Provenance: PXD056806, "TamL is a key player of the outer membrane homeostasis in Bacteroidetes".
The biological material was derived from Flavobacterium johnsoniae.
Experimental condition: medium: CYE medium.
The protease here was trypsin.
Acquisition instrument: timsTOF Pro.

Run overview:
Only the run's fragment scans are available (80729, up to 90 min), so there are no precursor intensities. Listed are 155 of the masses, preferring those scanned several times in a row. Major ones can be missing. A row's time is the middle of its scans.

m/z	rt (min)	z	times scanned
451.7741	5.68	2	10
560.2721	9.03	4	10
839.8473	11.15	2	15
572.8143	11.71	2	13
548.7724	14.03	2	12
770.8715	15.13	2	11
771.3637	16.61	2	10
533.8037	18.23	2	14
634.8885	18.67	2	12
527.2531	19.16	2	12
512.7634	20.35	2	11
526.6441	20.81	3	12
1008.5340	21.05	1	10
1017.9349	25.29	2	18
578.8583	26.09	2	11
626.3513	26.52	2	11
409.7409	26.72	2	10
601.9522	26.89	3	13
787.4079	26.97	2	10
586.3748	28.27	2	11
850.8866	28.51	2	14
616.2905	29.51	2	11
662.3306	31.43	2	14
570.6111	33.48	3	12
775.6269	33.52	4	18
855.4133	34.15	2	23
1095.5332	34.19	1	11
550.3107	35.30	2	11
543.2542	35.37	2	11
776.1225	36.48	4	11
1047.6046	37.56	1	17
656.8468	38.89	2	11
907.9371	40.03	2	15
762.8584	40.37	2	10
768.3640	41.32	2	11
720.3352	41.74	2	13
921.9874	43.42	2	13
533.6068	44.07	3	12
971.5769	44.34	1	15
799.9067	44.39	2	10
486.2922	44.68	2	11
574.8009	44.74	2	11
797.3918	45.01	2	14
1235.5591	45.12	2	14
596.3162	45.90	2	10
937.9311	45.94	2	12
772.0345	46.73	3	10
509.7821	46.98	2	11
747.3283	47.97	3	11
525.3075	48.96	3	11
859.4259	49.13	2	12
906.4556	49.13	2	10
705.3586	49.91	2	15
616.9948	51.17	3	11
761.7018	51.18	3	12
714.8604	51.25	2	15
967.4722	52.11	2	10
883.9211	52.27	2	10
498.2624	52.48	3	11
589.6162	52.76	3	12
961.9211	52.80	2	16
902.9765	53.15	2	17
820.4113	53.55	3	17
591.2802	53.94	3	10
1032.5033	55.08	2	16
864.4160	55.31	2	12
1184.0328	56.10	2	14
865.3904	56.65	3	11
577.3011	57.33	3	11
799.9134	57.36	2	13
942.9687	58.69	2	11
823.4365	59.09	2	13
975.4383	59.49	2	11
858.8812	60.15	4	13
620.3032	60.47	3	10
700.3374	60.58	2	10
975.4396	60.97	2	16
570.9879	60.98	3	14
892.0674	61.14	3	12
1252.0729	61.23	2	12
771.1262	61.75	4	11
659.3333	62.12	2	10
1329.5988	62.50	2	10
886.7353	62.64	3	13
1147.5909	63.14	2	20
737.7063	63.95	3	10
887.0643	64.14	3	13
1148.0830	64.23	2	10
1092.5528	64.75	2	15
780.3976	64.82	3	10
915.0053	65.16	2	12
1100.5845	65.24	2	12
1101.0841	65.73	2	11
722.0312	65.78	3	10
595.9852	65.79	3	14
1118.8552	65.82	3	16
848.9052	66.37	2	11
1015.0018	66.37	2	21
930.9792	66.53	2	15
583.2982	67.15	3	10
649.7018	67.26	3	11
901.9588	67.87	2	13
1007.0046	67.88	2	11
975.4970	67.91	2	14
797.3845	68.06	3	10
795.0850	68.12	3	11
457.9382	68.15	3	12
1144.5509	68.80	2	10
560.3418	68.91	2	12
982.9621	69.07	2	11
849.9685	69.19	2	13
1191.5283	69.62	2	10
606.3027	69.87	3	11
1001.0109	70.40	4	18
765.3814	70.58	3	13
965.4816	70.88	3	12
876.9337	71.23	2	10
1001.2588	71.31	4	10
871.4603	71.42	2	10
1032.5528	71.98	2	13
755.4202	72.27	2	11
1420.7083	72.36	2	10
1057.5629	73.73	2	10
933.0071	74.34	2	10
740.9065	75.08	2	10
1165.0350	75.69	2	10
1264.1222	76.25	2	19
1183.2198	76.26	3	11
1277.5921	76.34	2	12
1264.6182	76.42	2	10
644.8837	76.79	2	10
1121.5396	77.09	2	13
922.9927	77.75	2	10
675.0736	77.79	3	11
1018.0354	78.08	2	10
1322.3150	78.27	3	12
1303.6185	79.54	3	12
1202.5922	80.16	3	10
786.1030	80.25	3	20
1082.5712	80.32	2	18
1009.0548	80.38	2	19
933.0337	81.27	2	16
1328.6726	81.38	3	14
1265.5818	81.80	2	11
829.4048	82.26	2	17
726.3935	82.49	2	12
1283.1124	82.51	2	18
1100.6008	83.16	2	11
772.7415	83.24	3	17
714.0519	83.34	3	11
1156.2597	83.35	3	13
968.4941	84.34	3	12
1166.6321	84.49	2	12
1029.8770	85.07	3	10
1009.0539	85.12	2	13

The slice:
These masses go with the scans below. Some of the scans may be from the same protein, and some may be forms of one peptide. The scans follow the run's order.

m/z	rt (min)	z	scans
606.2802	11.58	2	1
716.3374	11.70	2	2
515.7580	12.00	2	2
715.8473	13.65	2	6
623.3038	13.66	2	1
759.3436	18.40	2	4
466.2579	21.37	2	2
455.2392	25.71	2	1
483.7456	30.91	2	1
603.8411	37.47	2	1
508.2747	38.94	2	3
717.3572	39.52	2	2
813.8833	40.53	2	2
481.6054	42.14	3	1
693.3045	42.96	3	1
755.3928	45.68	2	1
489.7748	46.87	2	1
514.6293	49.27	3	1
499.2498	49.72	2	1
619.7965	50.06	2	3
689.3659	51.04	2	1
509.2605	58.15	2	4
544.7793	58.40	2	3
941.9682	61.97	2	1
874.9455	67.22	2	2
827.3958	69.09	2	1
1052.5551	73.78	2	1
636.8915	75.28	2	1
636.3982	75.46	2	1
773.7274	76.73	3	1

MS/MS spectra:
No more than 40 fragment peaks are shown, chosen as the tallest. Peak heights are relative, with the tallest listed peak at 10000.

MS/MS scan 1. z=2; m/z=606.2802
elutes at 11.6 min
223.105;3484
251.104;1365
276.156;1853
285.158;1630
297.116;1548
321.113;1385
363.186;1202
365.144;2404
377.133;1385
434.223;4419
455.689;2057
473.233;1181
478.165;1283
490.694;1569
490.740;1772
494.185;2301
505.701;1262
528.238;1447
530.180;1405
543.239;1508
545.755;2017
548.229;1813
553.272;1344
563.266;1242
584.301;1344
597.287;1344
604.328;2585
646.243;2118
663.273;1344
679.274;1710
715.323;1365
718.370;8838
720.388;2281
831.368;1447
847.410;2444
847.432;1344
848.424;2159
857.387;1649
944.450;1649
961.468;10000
Peak assignments: 276.16 = y2 +EK, 363.19 = y3 +S, 434.22 = y4 +A, 604.33 = y6 +AV, 718.37 = y7 +N, 847.41 = y8 +E, 961.47 = y9 +N, 251.10 = b2 +SY, 365.14 = b3 +N, 494.19 = b4 +E, 679.27 = b6 +NA, 831.37 = b8-18, 223.11 = a2
Call: SYNENAVASEK (high)
Source protein: AAA ATPase (Fjoh_0999, A5FL82)

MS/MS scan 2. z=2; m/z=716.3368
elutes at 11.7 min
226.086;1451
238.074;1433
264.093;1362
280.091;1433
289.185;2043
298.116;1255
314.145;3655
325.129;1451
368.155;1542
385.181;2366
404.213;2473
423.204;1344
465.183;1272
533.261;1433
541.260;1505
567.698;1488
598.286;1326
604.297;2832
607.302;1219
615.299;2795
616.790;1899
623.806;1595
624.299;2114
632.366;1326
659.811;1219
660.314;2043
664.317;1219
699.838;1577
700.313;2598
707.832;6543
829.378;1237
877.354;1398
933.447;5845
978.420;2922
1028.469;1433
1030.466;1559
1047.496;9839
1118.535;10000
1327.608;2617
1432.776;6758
Peak assignments: 289.19 = y3 +AAK, 404.21 = y4 +N[Deamidated], 533.26 = y5 +E, 604.30 = y6 +A, 933.45 = y9 +SEI, 1047.50 = y10 +N, 1118.54 = y11 +A, 623.81 = y12^2 +Q, 314.15 = b3 +NAQ, 385.18 = b4 +A, 1028.47 = b10, 829.38 = y8-17, 1030.47 = y10-17, 368.16 = b4-17, 707.83 = parent-17^2
Call: NAQANSEIAEN[Deamidated]AAK (high)
Source protein: GldL (gldL, Q5EGM4)

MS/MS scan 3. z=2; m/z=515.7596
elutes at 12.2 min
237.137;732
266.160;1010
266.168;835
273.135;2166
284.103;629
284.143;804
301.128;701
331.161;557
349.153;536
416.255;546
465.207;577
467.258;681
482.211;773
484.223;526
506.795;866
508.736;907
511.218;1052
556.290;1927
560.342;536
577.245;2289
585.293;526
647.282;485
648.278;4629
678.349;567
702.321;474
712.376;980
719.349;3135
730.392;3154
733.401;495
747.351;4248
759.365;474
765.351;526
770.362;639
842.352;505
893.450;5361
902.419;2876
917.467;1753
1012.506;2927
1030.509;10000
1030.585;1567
Peak assignments: 730.39 = y6, 893.45 = y7 +Y, 301.13 = b2 +HY, 577.25 = b4 +FE, 648.28 = b5 +A, 747.35 = b6 +V, 266.16 = y2-18, 712.38 = y6-18, 273.14 = a2, 719.35 = a6, 1030.51 = parent, 511.22 = int YFEA
Call: HYFEAVHK (high)
Source protein: WGR domain protein (Fjoh_4733, A5FAP3)

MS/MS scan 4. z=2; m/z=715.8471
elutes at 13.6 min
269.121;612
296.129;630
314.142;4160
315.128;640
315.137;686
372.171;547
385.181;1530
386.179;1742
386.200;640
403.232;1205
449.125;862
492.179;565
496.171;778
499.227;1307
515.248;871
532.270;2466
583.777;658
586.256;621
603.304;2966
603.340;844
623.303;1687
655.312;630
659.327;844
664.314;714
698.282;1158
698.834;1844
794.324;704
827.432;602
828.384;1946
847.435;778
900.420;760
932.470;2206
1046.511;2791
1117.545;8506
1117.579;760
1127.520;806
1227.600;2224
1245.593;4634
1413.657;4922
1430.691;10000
Against scan 2, the neutral mass is about 0.98 Da lighter. Shared peaks include that scan's b3 and b4. Moved by the same mass: that scan's y4 to 403.23, y5 to 532.27, y6 to 603.30, y9 to 932.47, y10 to 1046.51.
Peak assignments: 403.23 = y4, 532.27 = y5 +E, 603.30 = y6 +A, 932.47 = y9 +SEI, 1046.51 = y10 +N, 1117.55 = y11 +A, 1245.59 = y12 +Q, 623.30 = y12^2, 314.14 = b3 +NAQ, 385.18 = b4 +A, 499.23 = b5 +N, 586.26 = b6 +S, 828.38 = b8 +EI, 386.20 = y4-17, 515.25 = y5-17, 827.43 = y8-18, 1227.60 = y12-18, 698.28 = b7-17, 1430.69 = parent, 315.13 = int AEN
Call: NAQANSEIAENAAK (high)
Source protein: GldL (gldL, Q5EGM4)

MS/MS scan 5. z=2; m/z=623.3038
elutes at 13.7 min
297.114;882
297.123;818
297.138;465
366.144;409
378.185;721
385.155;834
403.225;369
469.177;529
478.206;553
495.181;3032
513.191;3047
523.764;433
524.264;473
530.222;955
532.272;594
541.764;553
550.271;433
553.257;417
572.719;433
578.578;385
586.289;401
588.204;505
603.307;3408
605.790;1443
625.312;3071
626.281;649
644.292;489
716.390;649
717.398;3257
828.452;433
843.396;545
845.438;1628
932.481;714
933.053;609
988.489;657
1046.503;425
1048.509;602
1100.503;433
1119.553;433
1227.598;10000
Relative to scan 4, this peptide measures about 185.09 Da lighter. Shared peaks include that scan's y4, y5, y6, y9 and y10.
Peak assignments: 403.23 = y4, 532.27 = y5 +E, 603.31 = y6 +A, 716.39 = y7 +I, 845.44 = y8 +E, 932.48 = y9 +S, 1046.50 = y10 +N, 523.76 = y10^2, 530.22 = b5, 843.40 = b8 +IAE, 586.29 = y6-17, 1100.50 = y11-17, 550.27 = y11-18^2, 297.12 = b3-17, 513.19 = b5-17, 626.28 = b6-17, 524.26 = y10^2 iso1
Call: QANSEIAENAAK (high)
Source protein: GldL (gldL, Q5EGM4)

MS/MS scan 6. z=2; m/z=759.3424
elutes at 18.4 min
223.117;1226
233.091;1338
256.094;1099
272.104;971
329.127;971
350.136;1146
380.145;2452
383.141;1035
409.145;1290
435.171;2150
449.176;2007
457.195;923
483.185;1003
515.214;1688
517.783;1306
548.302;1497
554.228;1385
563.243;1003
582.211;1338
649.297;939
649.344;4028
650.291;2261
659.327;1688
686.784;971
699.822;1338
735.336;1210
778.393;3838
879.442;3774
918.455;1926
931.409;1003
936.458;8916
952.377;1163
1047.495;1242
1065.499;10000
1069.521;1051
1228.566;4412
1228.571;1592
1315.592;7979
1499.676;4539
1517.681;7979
Peak assignments: 548.30 = y5, 649.34 = y6 +T, 778.39 = y7 +E, 879.44 = y8 +T, 936.46 = y9 +G, 1065.50 = y10 +E, 1228.57 = y11 +Y, 1315.59 = y12 +S, 918.46 = y9-18, 1047.50 = y10-18, 649.30 = y12-18^2, 272.10 = b3-18, 435.17 = b4-18, 952.38 = b9-18, 1517.68 = parent, 350.14 = int YEG, 380.15 = int SYE
Call: MASYEGTETTNSVK (high)
Source protein: Hypoxanthine phosphoribosyltransferase (Fjoh_0421, A5FMV8)

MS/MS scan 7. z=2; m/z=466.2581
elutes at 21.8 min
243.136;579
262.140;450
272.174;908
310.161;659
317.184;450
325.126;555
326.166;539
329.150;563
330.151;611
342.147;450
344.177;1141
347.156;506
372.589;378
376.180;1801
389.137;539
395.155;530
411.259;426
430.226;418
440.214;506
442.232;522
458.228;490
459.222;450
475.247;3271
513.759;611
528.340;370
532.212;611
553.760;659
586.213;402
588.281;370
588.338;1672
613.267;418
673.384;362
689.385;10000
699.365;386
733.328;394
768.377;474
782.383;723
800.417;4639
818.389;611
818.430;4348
Peak assignments: 262.14 = y2 +DK, 376.18 = y3 +N, 475.25 = y4 +V, 588.34 = y5 +I, 689.39 = y6 +T, 818.43 = y7 +E, 243.14 = b2 +IE, 344.18 = b3 +T, 458.23 = y4-17, 800.42 = y7-18, 326.17 = b3-18, 768.38 = b7-17, 442.23 = int IVND
Call: IETIVNDK (high)
Source protein: WGR domain protein (Fjoh_4733, A5FAP3)

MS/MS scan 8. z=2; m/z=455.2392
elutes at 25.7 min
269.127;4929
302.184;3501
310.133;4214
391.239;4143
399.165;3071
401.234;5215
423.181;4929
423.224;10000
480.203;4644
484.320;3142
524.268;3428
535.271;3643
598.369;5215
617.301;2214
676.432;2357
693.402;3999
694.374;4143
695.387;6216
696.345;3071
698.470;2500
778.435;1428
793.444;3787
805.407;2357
Peak assignments: 423.22 = y3 +FEK, 524.27 = y4 +T, 694.37 = y6 +GL, 805.41 = y7-17, 617.30 = b6-17
Call: SQGLTFEK (fairly high)
Source protein: AAA ATPase (Fjoh_0999, A5FL82)

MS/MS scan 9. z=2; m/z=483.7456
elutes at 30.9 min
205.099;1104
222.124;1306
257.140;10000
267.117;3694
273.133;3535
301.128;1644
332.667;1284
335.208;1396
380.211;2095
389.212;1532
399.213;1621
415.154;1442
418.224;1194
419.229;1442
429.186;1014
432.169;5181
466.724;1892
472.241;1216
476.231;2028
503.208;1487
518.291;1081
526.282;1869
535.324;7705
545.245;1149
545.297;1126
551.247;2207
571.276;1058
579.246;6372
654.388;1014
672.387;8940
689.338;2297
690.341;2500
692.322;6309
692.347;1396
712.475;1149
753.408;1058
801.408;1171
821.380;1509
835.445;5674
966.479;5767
Peak assignments: 535.32 = y4, 672.39 = y5 +H, 835.45 = y6 +Y, 418.22 = y6^2, 432.17 = b3 +MYH, 579.25 = b4 +F, 692.32 = b5 +L, 518.29 = y4-17, 267.12 = a2, 551.25 = a4, 273.13 = int YH-28, 301.13 = int YH
Call: MYHFLQK (high)
Source protein: 50S ribosomal protein L27 (SAMN05444388_10977, A0A1M6P2X7)

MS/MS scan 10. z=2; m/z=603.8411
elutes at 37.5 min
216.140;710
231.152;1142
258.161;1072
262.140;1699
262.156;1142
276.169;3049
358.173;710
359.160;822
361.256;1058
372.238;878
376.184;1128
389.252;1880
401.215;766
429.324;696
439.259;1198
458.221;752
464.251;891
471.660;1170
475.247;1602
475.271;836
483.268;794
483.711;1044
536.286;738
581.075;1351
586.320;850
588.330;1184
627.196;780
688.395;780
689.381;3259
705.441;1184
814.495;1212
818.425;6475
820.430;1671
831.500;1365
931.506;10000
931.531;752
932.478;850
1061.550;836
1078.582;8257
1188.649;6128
Compared with scan 7, this peptide measures about 275.17 Da heavier. Shared peaks include that scan's y2, y3, y4, y5, y6 and y7.
Peak assignments: 262.14 = y2 +DK, 376.18 = y3 +N, 475.25 = y4 +V, 588.33 = y5 +I, 689.38 = y6 +T, 818.43 = y7 +E, 931.51 = y8 +I, 1078.58 = y9 +F, 276.17 = b2 +KF, 389.25 = b3 +I, 831.50 = b7, 358.17 = y3-18, 359.16 = y3-17, 458.22 = y4-17, 1061.55 = y9-17, 258.16 = b2-18, 361.26 = a3
Call: KFIETIVNDK (high)
Source protein: WGR domain protein (Fjoh_4733, A5FAP3)

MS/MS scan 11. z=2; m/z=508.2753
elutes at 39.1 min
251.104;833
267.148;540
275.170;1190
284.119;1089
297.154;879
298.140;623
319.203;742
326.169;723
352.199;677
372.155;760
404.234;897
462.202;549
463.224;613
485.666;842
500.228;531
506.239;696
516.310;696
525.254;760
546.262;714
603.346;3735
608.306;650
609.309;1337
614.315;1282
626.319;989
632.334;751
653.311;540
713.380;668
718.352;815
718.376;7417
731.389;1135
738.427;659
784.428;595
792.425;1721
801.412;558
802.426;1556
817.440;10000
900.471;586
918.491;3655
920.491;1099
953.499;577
Peak assignments: 275.17 = y2 +QK, 516.31 = y5 +IAG, 603.35 = y6 +S, 718.38 = y7 +D, 817.44 = y8 +V, 918.49 = y9 +T, 500.23 = b5, 900.47 = y9-18
Call: PTVDSIAGQK (high)
Source protein: GldL (gldL, Q5EGM4)

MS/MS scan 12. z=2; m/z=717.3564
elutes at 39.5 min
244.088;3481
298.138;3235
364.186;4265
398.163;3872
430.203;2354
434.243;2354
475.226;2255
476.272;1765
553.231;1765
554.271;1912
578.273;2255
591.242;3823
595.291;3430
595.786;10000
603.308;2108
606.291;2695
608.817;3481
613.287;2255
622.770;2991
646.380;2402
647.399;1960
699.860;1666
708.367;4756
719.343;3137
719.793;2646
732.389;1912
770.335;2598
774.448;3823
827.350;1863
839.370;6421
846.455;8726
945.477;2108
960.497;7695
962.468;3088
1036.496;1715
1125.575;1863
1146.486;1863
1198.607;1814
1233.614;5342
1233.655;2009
Peak assignments: 476.27 = y4, 646.38 = y6 +GL, 774.45 = y7 +Q, 960.50 = y9 +DA, 1233.61 = y12 +TAT, 608.82 = y12-17^2, 770.34 = b8-18, 827.35 = b9-18, 708.37 = parent-18^2
Call: AETATDAQGLLSQ[Deamidated]K (low)
Source protein: GldL (gldL, Q5EGM4), if the peptide is right

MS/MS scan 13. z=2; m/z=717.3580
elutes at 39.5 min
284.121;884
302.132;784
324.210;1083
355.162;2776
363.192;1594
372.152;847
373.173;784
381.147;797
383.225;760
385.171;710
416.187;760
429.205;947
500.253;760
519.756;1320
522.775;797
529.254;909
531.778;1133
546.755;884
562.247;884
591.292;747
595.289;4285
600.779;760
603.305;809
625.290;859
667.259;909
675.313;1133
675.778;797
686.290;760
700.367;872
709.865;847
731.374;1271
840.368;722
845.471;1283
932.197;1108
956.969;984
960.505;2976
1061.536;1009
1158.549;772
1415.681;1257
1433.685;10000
Peak assignments: 363.19 = y3 +SQ[Deamidated]K, 845.47 = y8, 960.51 = y9 +D, 1061.54 = y10 +T, 302.13 = b3 +AET, 373.17 = b4 +A, 1158.55 = b12, 284.12 = b3-18, 355.16 = b4-18, 372.15 = int DAQG
Call: AETATDAQGLLSQ[Deamidated]K (medium) / AETATDAQ[Deamidated]GLLSQK (very low)
Positional isomers that this scan does not fully resolve.
Source protein: GldL (gldL, Q5EGM4)

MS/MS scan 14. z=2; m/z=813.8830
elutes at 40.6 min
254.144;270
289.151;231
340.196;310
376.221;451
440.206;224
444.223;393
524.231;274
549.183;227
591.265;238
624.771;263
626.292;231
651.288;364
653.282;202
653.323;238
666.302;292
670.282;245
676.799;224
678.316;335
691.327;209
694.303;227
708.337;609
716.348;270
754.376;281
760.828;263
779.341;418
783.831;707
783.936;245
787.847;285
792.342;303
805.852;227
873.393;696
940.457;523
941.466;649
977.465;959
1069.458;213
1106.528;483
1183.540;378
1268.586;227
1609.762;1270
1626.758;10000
Peak assignments: 376.22 = y3 +QTK, 653.32 = y5 +NY, 754.38 = y6 +T, 940.46 = y7 +W, 1183.54 = y9 +NE, 444.22 = b3 +EKW, 873.39 = b6 +NEW, 676.80 = y10-17^2, 670.28 = b5-17, 1626.76 = parent
Call: EKWNEWTNYQTK (fairly high)
Source protein: WGR domain protein (Fjoh_4733, A5FAP3)

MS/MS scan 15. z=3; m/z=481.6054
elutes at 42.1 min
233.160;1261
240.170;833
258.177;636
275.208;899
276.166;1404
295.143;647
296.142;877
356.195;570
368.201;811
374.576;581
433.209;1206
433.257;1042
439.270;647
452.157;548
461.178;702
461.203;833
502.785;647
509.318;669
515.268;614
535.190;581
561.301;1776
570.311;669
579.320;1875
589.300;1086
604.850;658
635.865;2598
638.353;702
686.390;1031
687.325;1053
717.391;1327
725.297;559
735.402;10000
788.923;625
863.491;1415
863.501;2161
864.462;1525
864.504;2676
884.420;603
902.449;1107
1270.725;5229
Peak assignments: 275.21 = y2 +KK, 638.35 = y5 +EAY, 735.40 = y6 +P, 863.50 = y7 +K, 579.32 = y9^2 +FF, 1270.73 = y10 +L, 635.87 = y10^2, 686.39 = y11^2 +T, 717.39 = y6-18, 570.31 = y9-18^2, 295.14 = int FF, 461.20 = int PEAY, 589.30 = int PEAYK
Call: ATLFFKPEAYKK (high)
Source protein: Hypoxanthine phosphoribosyltransferase (Fjoh_0421, A5FMV8)

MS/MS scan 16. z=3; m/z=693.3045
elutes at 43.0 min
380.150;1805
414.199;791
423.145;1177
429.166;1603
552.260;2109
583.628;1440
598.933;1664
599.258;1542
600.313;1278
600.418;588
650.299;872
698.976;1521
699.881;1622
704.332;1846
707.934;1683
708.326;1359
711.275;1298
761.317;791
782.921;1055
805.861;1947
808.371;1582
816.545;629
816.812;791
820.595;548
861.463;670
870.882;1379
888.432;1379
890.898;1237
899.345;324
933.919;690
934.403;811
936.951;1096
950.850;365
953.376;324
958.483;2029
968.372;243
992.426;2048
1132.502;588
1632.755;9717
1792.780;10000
Peak assignments: 650.30 = y6, 1632.76 = y15, 1792.78 = y16 +C[Carbamidomethyl], 761.32 = y7-18, 808.37 = y15-17^2, 711.28 = b7-17
Call: GEVC[Carbamidomethyl]PANWEAGKEAMSADR (low)
Source protein: Thioredoxin peroxidase (SAMN05444388_106147, A0A1M5Q1A2), if the peptide is right

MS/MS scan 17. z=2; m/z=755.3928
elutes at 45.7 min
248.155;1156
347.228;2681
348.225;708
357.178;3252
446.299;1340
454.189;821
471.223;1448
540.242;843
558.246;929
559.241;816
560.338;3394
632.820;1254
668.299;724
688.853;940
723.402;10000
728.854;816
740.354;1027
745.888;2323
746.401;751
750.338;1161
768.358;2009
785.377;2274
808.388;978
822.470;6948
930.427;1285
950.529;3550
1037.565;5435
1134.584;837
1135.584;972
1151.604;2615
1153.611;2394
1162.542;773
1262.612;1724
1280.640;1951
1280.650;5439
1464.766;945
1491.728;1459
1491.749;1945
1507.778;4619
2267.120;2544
Peak assignments: no ion series assigned
Call: none found
Seems to contain ions of: NLENSQVYNVVTK/2 at m/z 754.39, with 347.23 = y3, 357.18 = b3, 446.30 = y4, 471.22 = b4, 560.34 = y5, 723.40 = y6, 785.38 = b7, 822.47 = y7, 950.53 = y8, 1037.57 = y9, 1151.60 = y10, 1280.65 = y11

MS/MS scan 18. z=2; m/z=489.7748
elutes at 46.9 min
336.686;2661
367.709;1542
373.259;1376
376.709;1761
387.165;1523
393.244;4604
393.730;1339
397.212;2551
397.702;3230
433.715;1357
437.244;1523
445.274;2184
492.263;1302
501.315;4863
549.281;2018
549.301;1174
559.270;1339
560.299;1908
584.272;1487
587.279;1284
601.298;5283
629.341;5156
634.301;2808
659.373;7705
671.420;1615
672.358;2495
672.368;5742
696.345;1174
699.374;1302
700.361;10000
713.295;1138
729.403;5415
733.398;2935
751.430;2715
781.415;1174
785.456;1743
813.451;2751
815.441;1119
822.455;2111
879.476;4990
Peak assignments: 393.24 = y3 +FVK, 751.43 = y6 +QVM, 822.46 = y7 +A, 879.48 = y8 +G, 437.24 = b5-18
Call: VGAQVMFVK (fairly high)
Source protein: AAA ATPase (Fjoh_0999, A5FL82)

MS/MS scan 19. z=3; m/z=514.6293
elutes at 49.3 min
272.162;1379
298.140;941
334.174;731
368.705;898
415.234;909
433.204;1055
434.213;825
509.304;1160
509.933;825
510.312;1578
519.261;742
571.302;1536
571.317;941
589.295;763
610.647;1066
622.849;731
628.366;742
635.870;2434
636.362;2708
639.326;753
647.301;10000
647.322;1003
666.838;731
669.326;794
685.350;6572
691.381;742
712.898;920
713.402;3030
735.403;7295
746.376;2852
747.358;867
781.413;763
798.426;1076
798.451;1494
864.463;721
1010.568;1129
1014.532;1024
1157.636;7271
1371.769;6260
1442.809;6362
Peak assignments: 509.30 = y4, 735.40 = y6 +PE, 1010.57 = y8 +FK, 1157.64 = y9 +F, 635.87 = y10^2 +L, 1371.77 = y11 +T, 1442.81 = y12 +A, 272.16 = b3 +VAT, 712.90 = y12-18^2, 298.14 = int PEA, 589.30 = int PEAYK
Call: VATLFFKPEAYKK (high)
Source protein: Hypoxanthine phosphoribosyltransferase (Fjoh_0421, A5FMV8)

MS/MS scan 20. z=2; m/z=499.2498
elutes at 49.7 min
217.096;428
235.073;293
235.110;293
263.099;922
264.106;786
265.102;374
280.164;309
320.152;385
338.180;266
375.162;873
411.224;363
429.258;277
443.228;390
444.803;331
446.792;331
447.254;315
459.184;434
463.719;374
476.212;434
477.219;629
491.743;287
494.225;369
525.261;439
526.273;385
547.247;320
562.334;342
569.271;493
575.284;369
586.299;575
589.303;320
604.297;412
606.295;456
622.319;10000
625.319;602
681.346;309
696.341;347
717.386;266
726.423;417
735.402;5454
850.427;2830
Peak assignments: 411.22 = y3 +YTK, 525.26 = y4 +N, 622.32 = y5 +P, 735.40 = y6 +L, 850.43 = y7 +D, 263.10 = b2 +FD, 717.39 = y6-18, 569.27 = b5-18, 235.11 = a2, 375.16 = int PNY, 476.21 = int PNYT
Call: FDLPNYTK (high)
Source protein: WGR domain protein (Fjoh_4733, A5FAP3)

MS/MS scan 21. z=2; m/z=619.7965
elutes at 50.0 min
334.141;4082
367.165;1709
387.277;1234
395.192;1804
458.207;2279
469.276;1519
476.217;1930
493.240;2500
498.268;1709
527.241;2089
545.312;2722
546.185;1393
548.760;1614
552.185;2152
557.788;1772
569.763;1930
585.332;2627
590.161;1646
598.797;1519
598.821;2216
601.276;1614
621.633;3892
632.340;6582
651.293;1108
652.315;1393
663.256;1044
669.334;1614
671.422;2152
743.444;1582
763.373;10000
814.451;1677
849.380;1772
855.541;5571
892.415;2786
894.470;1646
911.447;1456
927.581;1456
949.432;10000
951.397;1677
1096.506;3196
Peak assignments: 545.31 = y5, 632.34 = y6 +S, 763.37 = y7 +M, 892.42 = y8 +Q[Deamidated], 949.43 = y9 +G, 1096.51 = y10 +F, 548.76 = y10^2, 476.22 = b5, 951.40 = b10, 458.21 = b5-18, 334.14 = int FGQ[Deamidated]
Call: AAFGQ[Deamidated]MSDAALR (high)
Source protein: 50S ribosomal protein L27 (SAMN05444388_10977, A0A1M6P2X7)

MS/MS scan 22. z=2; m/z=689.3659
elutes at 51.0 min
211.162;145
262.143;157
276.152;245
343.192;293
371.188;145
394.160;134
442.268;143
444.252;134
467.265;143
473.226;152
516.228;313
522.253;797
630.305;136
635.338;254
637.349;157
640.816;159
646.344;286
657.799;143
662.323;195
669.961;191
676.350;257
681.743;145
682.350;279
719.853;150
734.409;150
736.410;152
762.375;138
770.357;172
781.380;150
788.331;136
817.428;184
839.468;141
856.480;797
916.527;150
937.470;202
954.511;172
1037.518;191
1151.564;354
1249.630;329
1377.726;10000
Peak assignments: 262.14 = y2 +DK, 522.25 = y4 +PY, 635.34 = y5 +L, 734.41 = y6 +V, 1249.63 = y11, 343.19 = b3 +KVD, 442.27 = b4 +V, 856.48 = b8, 1377.73 = parent
Call: KVDVSDVLPYDK (high)
Source protein: AAA ATPase (Fjoh_0999, A5FL82)

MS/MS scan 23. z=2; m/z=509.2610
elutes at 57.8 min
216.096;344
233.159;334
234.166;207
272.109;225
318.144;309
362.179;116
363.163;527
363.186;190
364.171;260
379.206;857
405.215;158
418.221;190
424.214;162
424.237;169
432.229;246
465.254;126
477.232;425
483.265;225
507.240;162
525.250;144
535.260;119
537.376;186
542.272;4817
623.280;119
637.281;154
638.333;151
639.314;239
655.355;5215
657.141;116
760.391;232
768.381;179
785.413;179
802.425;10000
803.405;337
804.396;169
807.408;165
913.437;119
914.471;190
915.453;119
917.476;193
Peak assignments: 379.21 = y3 +FGR, 542.27 = y4 +Y, 655.36 = y5 +I, 802.43 = y6 +F, 216.10 = b2 +SQ, 363.16 = b3 +F, 639.31 = b5 +IY, 362.18 = y3-17, 525.25 = y4-17, 638.33 = y5-17, 768.38 = b6-18
Call: SQFIYFGR (high)
Source protein: Uncharacterized protein (SAMN05444388_11023, A0A1M5SJM9)

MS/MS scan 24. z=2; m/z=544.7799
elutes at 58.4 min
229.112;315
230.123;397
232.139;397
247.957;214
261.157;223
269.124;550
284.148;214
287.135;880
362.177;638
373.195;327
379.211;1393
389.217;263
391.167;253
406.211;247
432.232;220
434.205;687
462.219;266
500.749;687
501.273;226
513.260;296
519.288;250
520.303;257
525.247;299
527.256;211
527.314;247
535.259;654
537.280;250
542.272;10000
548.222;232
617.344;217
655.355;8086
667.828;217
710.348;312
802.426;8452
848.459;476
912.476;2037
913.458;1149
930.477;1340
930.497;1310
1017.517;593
Against scan 23, the neutral mass is about 71.04 Da heavier. Recurring here: scan 23's y3, y4, y5 and y6. Moved by the same mass: that scan's b2 to 287.14 (b3 here), b3 to 434.21 (b4 here), b5 to 710.35 (b6 here).
Peak assignments: 232.14 = y2 +GR, 379.21 = y3 +F, 542.27 = y4 +Y, 655.36 = y5 +I, 802.43 = y6 +F, 930.48 = y7 +Q, 1017.52 = y8 +S, 287.14 = b3 +ASQ, 434.21 = b4 +F, 710.35 = b6 +IY, 362.18 = y3-17, 525.25 = y4-17, 913.46 = y7-17, 500.75 = y8-17^2, 269.12 = b3-18, 406.21 = a4, 389.22 = int QFI
Call: ASQFIYFGR (high)
Source protein: Uncharacterized protein (SAMN05444388_11023, A0A1M5SJM9)

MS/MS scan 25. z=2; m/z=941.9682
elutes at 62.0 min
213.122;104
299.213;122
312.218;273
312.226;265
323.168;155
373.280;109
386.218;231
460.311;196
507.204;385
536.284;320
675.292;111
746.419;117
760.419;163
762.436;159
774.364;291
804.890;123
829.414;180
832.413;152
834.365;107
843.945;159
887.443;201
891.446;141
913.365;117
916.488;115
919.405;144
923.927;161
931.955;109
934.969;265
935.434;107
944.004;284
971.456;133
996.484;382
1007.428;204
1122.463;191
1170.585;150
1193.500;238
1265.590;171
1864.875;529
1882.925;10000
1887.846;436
Peak assignments: 373.28 = y3 +IIK, 460.31 = y4 +S, 996.48 = y8, 891.45 = y15^2, 675.29 = b6, 774.36 = b7 +V, 887.44 = b8 +I, 213.12 = b2-17, 1882.93 = parent
Call: TKNSDEVIEEYDSIIK (fairly high)
Source protein: WGR domain protein (Fjoh_4733, A5FAP3)
Looks chimeric with: VVLVDYADEDDVYNPR/2 at m/z 941.45, with 312.23 = b3, 760.42 = b7, 1122.46 = y9, 1193.50 = y10

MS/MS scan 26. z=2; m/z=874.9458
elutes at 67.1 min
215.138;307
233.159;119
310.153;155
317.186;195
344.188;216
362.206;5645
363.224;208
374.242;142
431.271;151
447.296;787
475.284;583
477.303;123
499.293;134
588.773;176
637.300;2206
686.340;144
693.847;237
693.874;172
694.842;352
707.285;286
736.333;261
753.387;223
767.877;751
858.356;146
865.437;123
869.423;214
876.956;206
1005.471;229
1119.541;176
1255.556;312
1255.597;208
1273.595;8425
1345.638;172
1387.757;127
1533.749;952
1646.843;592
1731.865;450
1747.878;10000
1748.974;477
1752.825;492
Peak assignments: 753.39 = y6, 1005.47 = y8 +HD, 1119.54 = y9 +N, 588.77 = y10^2 +G, 1273.60 = y11 +P, 637.30 = y11^2, 693.85 = y12^2 +I, 1533.75 = y13 +F, 1646.84 = y14 +I, 215.14 = b2 +TI, 362.21 = b3 +F, 475.28 = b4 +I, 1255.60 = y11-18, 736.33 = b13-17^2, 447.30 = a4, 865.44 = parent-18^2, 1747.88 = parent, 374.24 = int IFI, 707.29 = int PGNHDW
Call: TIFIPGNHDWYSGIK selected as M+1 (fairly high)
Source protein: Metallophosphoesterase (Fjoh_4929, A5FA43)

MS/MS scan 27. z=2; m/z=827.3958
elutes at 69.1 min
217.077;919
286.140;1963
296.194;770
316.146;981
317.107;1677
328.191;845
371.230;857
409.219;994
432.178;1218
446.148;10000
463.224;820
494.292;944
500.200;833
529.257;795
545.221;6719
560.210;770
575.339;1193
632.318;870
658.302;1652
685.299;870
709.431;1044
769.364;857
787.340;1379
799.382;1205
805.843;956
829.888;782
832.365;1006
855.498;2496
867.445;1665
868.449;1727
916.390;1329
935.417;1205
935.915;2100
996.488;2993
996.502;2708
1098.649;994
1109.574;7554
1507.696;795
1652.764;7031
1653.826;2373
Compared with scan 25, the neutral mass is about 229.14 Da lighter. Shared peaks include that scan's y8. Moved by the same mass: that scan's b6 to 446.15 (b4 here), b7 to 545.22 (b5 here), b8 to 658.30 (b6 here).
Peak assignments: 575.34 = y5, 867.45 = y7 +EY, 996.49 = y8 +E, 1109.57 = y9 +I, 317.11 = b3 +NSD, 446.15 = b4 +E, 545.22 = b5 +V, 658.30 = b6 +I, 787.34 = b7 +E, 916.39 = b8 +E, 868.45 = y7 iso1
Call: NSDEVIEEYDSIIK (high)
Source protein: WGR domain protein (Fjoh_4733, A5FAP3)

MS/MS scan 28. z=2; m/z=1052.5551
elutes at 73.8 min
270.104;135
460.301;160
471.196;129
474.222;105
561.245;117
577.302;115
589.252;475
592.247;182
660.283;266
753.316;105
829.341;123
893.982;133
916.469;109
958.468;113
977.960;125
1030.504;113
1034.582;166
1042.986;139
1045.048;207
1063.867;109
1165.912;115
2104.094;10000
Peak assignments: 577.30 = y5, 474.22 = b5, 589.25 = b6 +D, 660.28 = b7 +A, 2104.09 = parent
Call: AETATDAQGLLSQKLDAMLK (low)
Source protein: GldL (gldL, Q5EGM4), if the peptide is right

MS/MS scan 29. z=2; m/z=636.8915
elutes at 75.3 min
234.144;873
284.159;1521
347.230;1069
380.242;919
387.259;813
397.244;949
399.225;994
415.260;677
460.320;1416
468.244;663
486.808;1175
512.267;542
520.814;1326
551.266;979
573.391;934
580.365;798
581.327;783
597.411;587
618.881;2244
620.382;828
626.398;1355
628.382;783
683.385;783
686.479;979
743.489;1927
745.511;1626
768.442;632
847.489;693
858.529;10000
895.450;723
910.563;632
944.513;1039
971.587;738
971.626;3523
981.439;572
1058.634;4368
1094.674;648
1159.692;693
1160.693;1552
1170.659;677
Peak assignments: 234.14 = y2 +SK, 347.23 = y3 +L, 460.32 = y4 +L, 573.39 = y5 +I, 686.48 = y6 +L, 743.49 = y7 +G, 858.53 = y8 +N[Deamidated], 971.63 = y9 +L, 1058.63 = y10 +S, 1159.69 = y11 +T, 415.26 = b4, 520.81 = y10-18^2, 284.16 = b3-18, 397.24 = b4-18, 512.27 = b5-18, 387.26 = a4, 628.38 = parent-17^2, 399.23 = int LN[Deamidated]GL
Call: LTSLN[Deamidated]GLILLSK (high)
Source protein: AAA ATPase (Fjoh_0999, A5FL82)

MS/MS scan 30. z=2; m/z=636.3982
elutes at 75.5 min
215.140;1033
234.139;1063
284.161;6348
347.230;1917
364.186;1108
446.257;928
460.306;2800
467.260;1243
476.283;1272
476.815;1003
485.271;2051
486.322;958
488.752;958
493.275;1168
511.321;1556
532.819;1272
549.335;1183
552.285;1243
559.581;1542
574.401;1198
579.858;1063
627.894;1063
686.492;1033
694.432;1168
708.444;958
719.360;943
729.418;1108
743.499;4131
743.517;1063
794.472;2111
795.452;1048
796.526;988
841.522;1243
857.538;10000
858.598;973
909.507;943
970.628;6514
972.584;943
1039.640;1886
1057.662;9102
Relative to scan 29, this peptide measures about 0.99 Da lighter. Shared peaks include that scan's y3, y6 and y7. Moved by the same mass: that scan's y8 to 857.54, y9 to 970.63, y10 to 1057.66.
Peak assignments: 347.23 = y3 +LSK, 460.31 = y4 +L, 686.49 = y6 +LI, 743.50 = y7 +G, 857.54 = y8 +N, 970.63 = y9 +L, 1057.66 = y10 +S, 579.86 = y11^2 +T, 215.14 = b2 +LT, 476.82 = y9-18^2, 1039.64 = y10-18, 284.16 = b3-18, 794.47 = b8-18, 795.45 = b8-17, 627.89 = parent-17^2
Call: LTSLNGLILLSK (high)
Source protein: AAA ATPase (Fjoh_0999, A5FL82)

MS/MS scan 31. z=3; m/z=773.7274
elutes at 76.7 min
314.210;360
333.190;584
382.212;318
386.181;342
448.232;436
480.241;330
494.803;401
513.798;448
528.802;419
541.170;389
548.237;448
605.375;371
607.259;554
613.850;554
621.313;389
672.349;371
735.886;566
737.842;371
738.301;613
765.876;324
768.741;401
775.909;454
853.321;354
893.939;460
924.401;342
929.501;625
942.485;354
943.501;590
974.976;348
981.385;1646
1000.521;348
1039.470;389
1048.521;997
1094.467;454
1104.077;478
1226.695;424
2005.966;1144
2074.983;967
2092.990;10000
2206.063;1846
Peak assignments: 333.19 = y3 +SAR, 607.26 = y5 +C[Carbamidomethyl]N, 738.30 = y6 +M, 853.32 = y7 +D, 981.39 = y9 +GA, 1094.47 = y10 +L, 974.98 = y18^2, 2005.97 = y19 +G, 2092.99 = y20 +S, 2206.06 = y21 +I, 314.21 = b3 +IIS, 621.31 = b6 +GYS, 2074.98 = y20-18
Call: IISGYSILHAVALGADMC[Carbamidomethyl]NSAR (high)
Source protein: Glutamate synthase domain-containing protein 2 (SAMN05444388_105155, A0A1M5NX10)

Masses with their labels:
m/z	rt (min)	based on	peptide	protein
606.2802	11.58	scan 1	SYNENAVASEK	AAA ATPase (A5FL82)
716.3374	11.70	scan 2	NAQANSEIAEN[Deamidated]AAK	gldL
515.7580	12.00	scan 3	HYFEAVHK	WGR domain protein (A5FAP3)
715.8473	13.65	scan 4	NAQANSEIAENAAK	gldL
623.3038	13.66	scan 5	QANSEIAENAAK	gldL
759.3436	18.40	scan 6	MASYEGTETTNSVK	Hypoxanthine phosphoribosyltransferase (A5FMV8)
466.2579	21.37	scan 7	IETIVNDK	WGR domain protein (A5FAP3)
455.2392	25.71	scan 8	SQGLTFEK	AAA ATPase (A5FL82)
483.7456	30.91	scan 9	MYHFLQK	50S ribosomal protein L27 (A0A1M6P2X7)
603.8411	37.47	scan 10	KFIETIVNDK	WGR domain protein (A5FAP3)
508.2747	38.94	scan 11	PTVDSIAGQK	gldL
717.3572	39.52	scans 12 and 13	AETATDAQGLLSQ[Deamidated]K (site uncertain)	gldL
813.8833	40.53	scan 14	EKWNEWTNYQTK	WGR domain protein (A5FAP3)
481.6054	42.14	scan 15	ATLFFKPEAYKK	Hypoxanthine phosphoribosyltransferase (A5FMV8)
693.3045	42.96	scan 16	GEVC[Carbamidomethyl]PANWEAGKEAMSADR (uncertain)	Thioredoxin peroxidase (A0A1M5Q1A2), if the peptide is right
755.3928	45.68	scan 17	unassigned	-
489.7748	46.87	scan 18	VGAQVMFVK	AAA ATPase (A5FL82)
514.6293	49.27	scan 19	VATLFFKPEAYKK	Hypoxanthine phosphoribosyltransferase (A5FMV8)
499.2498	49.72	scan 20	FDLPNYTK	WGR domain protein (A5FAP3)
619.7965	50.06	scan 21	AAFGQ[Deamidated]MSDAALR	50S ribosomal protein L27 (A0A1M6P2X7)
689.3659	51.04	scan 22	KVDVSDVLPYDK	AAA ATPase (A5FL82)
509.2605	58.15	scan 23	SQFIYFGR	Uncharacterized protein (A0A1M5SJM9)
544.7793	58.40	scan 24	ASQFIYFGR	Uncharacterized protein (A0A1M5SJM9)
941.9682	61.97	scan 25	TKNSDEVIEEYDSIIK	WGR domain protein (A5FAP3)
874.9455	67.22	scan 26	TIFIPGNHDWYSGIK selected as M+1	Metallophosphoesterase (A5FA43)
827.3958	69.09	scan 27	NSDEVIEEYDSIIK	WGR domain protein (A5FAP3)
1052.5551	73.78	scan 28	AETATDAQGLLSQKLDAMLK (uncertain)	gldL, if the peptide is right
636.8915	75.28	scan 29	LTSLN[Deamidated]GLILLSK	AAA ATPase (A5FL82)
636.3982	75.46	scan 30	LTSLNGLILLSK	AAA ATPase (A5FL82)
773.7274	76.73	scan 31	IISGYSILHAVALGADMC[Carbamidomethyl]NSAR	Glutamate synthase domain-containing protein 2 (A0A1M5NX10)

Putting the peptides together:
- Scans 1, 8, 18, 22, 29 and 30: 5 peptides of AAA ATPase (Fjoh_0999, A5FL82). These scans cover residues 297-305, 386-393, 414-425, 485-495 and 708-719 of its 759 residues.
- Scans 2, 4, 5, 11 and 13: 4 peptides of GldL (gldL, Q5EGM4). These scans cover residues 86-99, 133-142 and 172-185 of its 215 residues. Scans 12 and 28 may belong here too.
- Scans 3, 7, 10, 14, 20, 25 and 27: 7 peptides of WGR domain protein (Fjoh_4733, A5FAP3). These scans cover residues 82-97, 263-272, 581-588, 783-794 and 807-814 of its 1030 residues.
- Scans 6, 15 and 19: 3 peptides of Hypoxanthine phosphoribosyltransferase (Fjoh_0421, A5FMV8). These scans cover residues 69-82 and 126-138 of its 176 residues.
- Scans 9 and 21: 2 peptides of 50S ribosomal protein L27 (SAMN05444388_10977, A0A1M6P2X7). These scans cover residues 1-7 and 71-82 of its 140 residues.
- Scans 23 and 24: 2 peptides of Uncharacterized protein (SAMN05444388_11023, A0A1M5SJM9). These scans cover residues 59-67 of its 170 residues.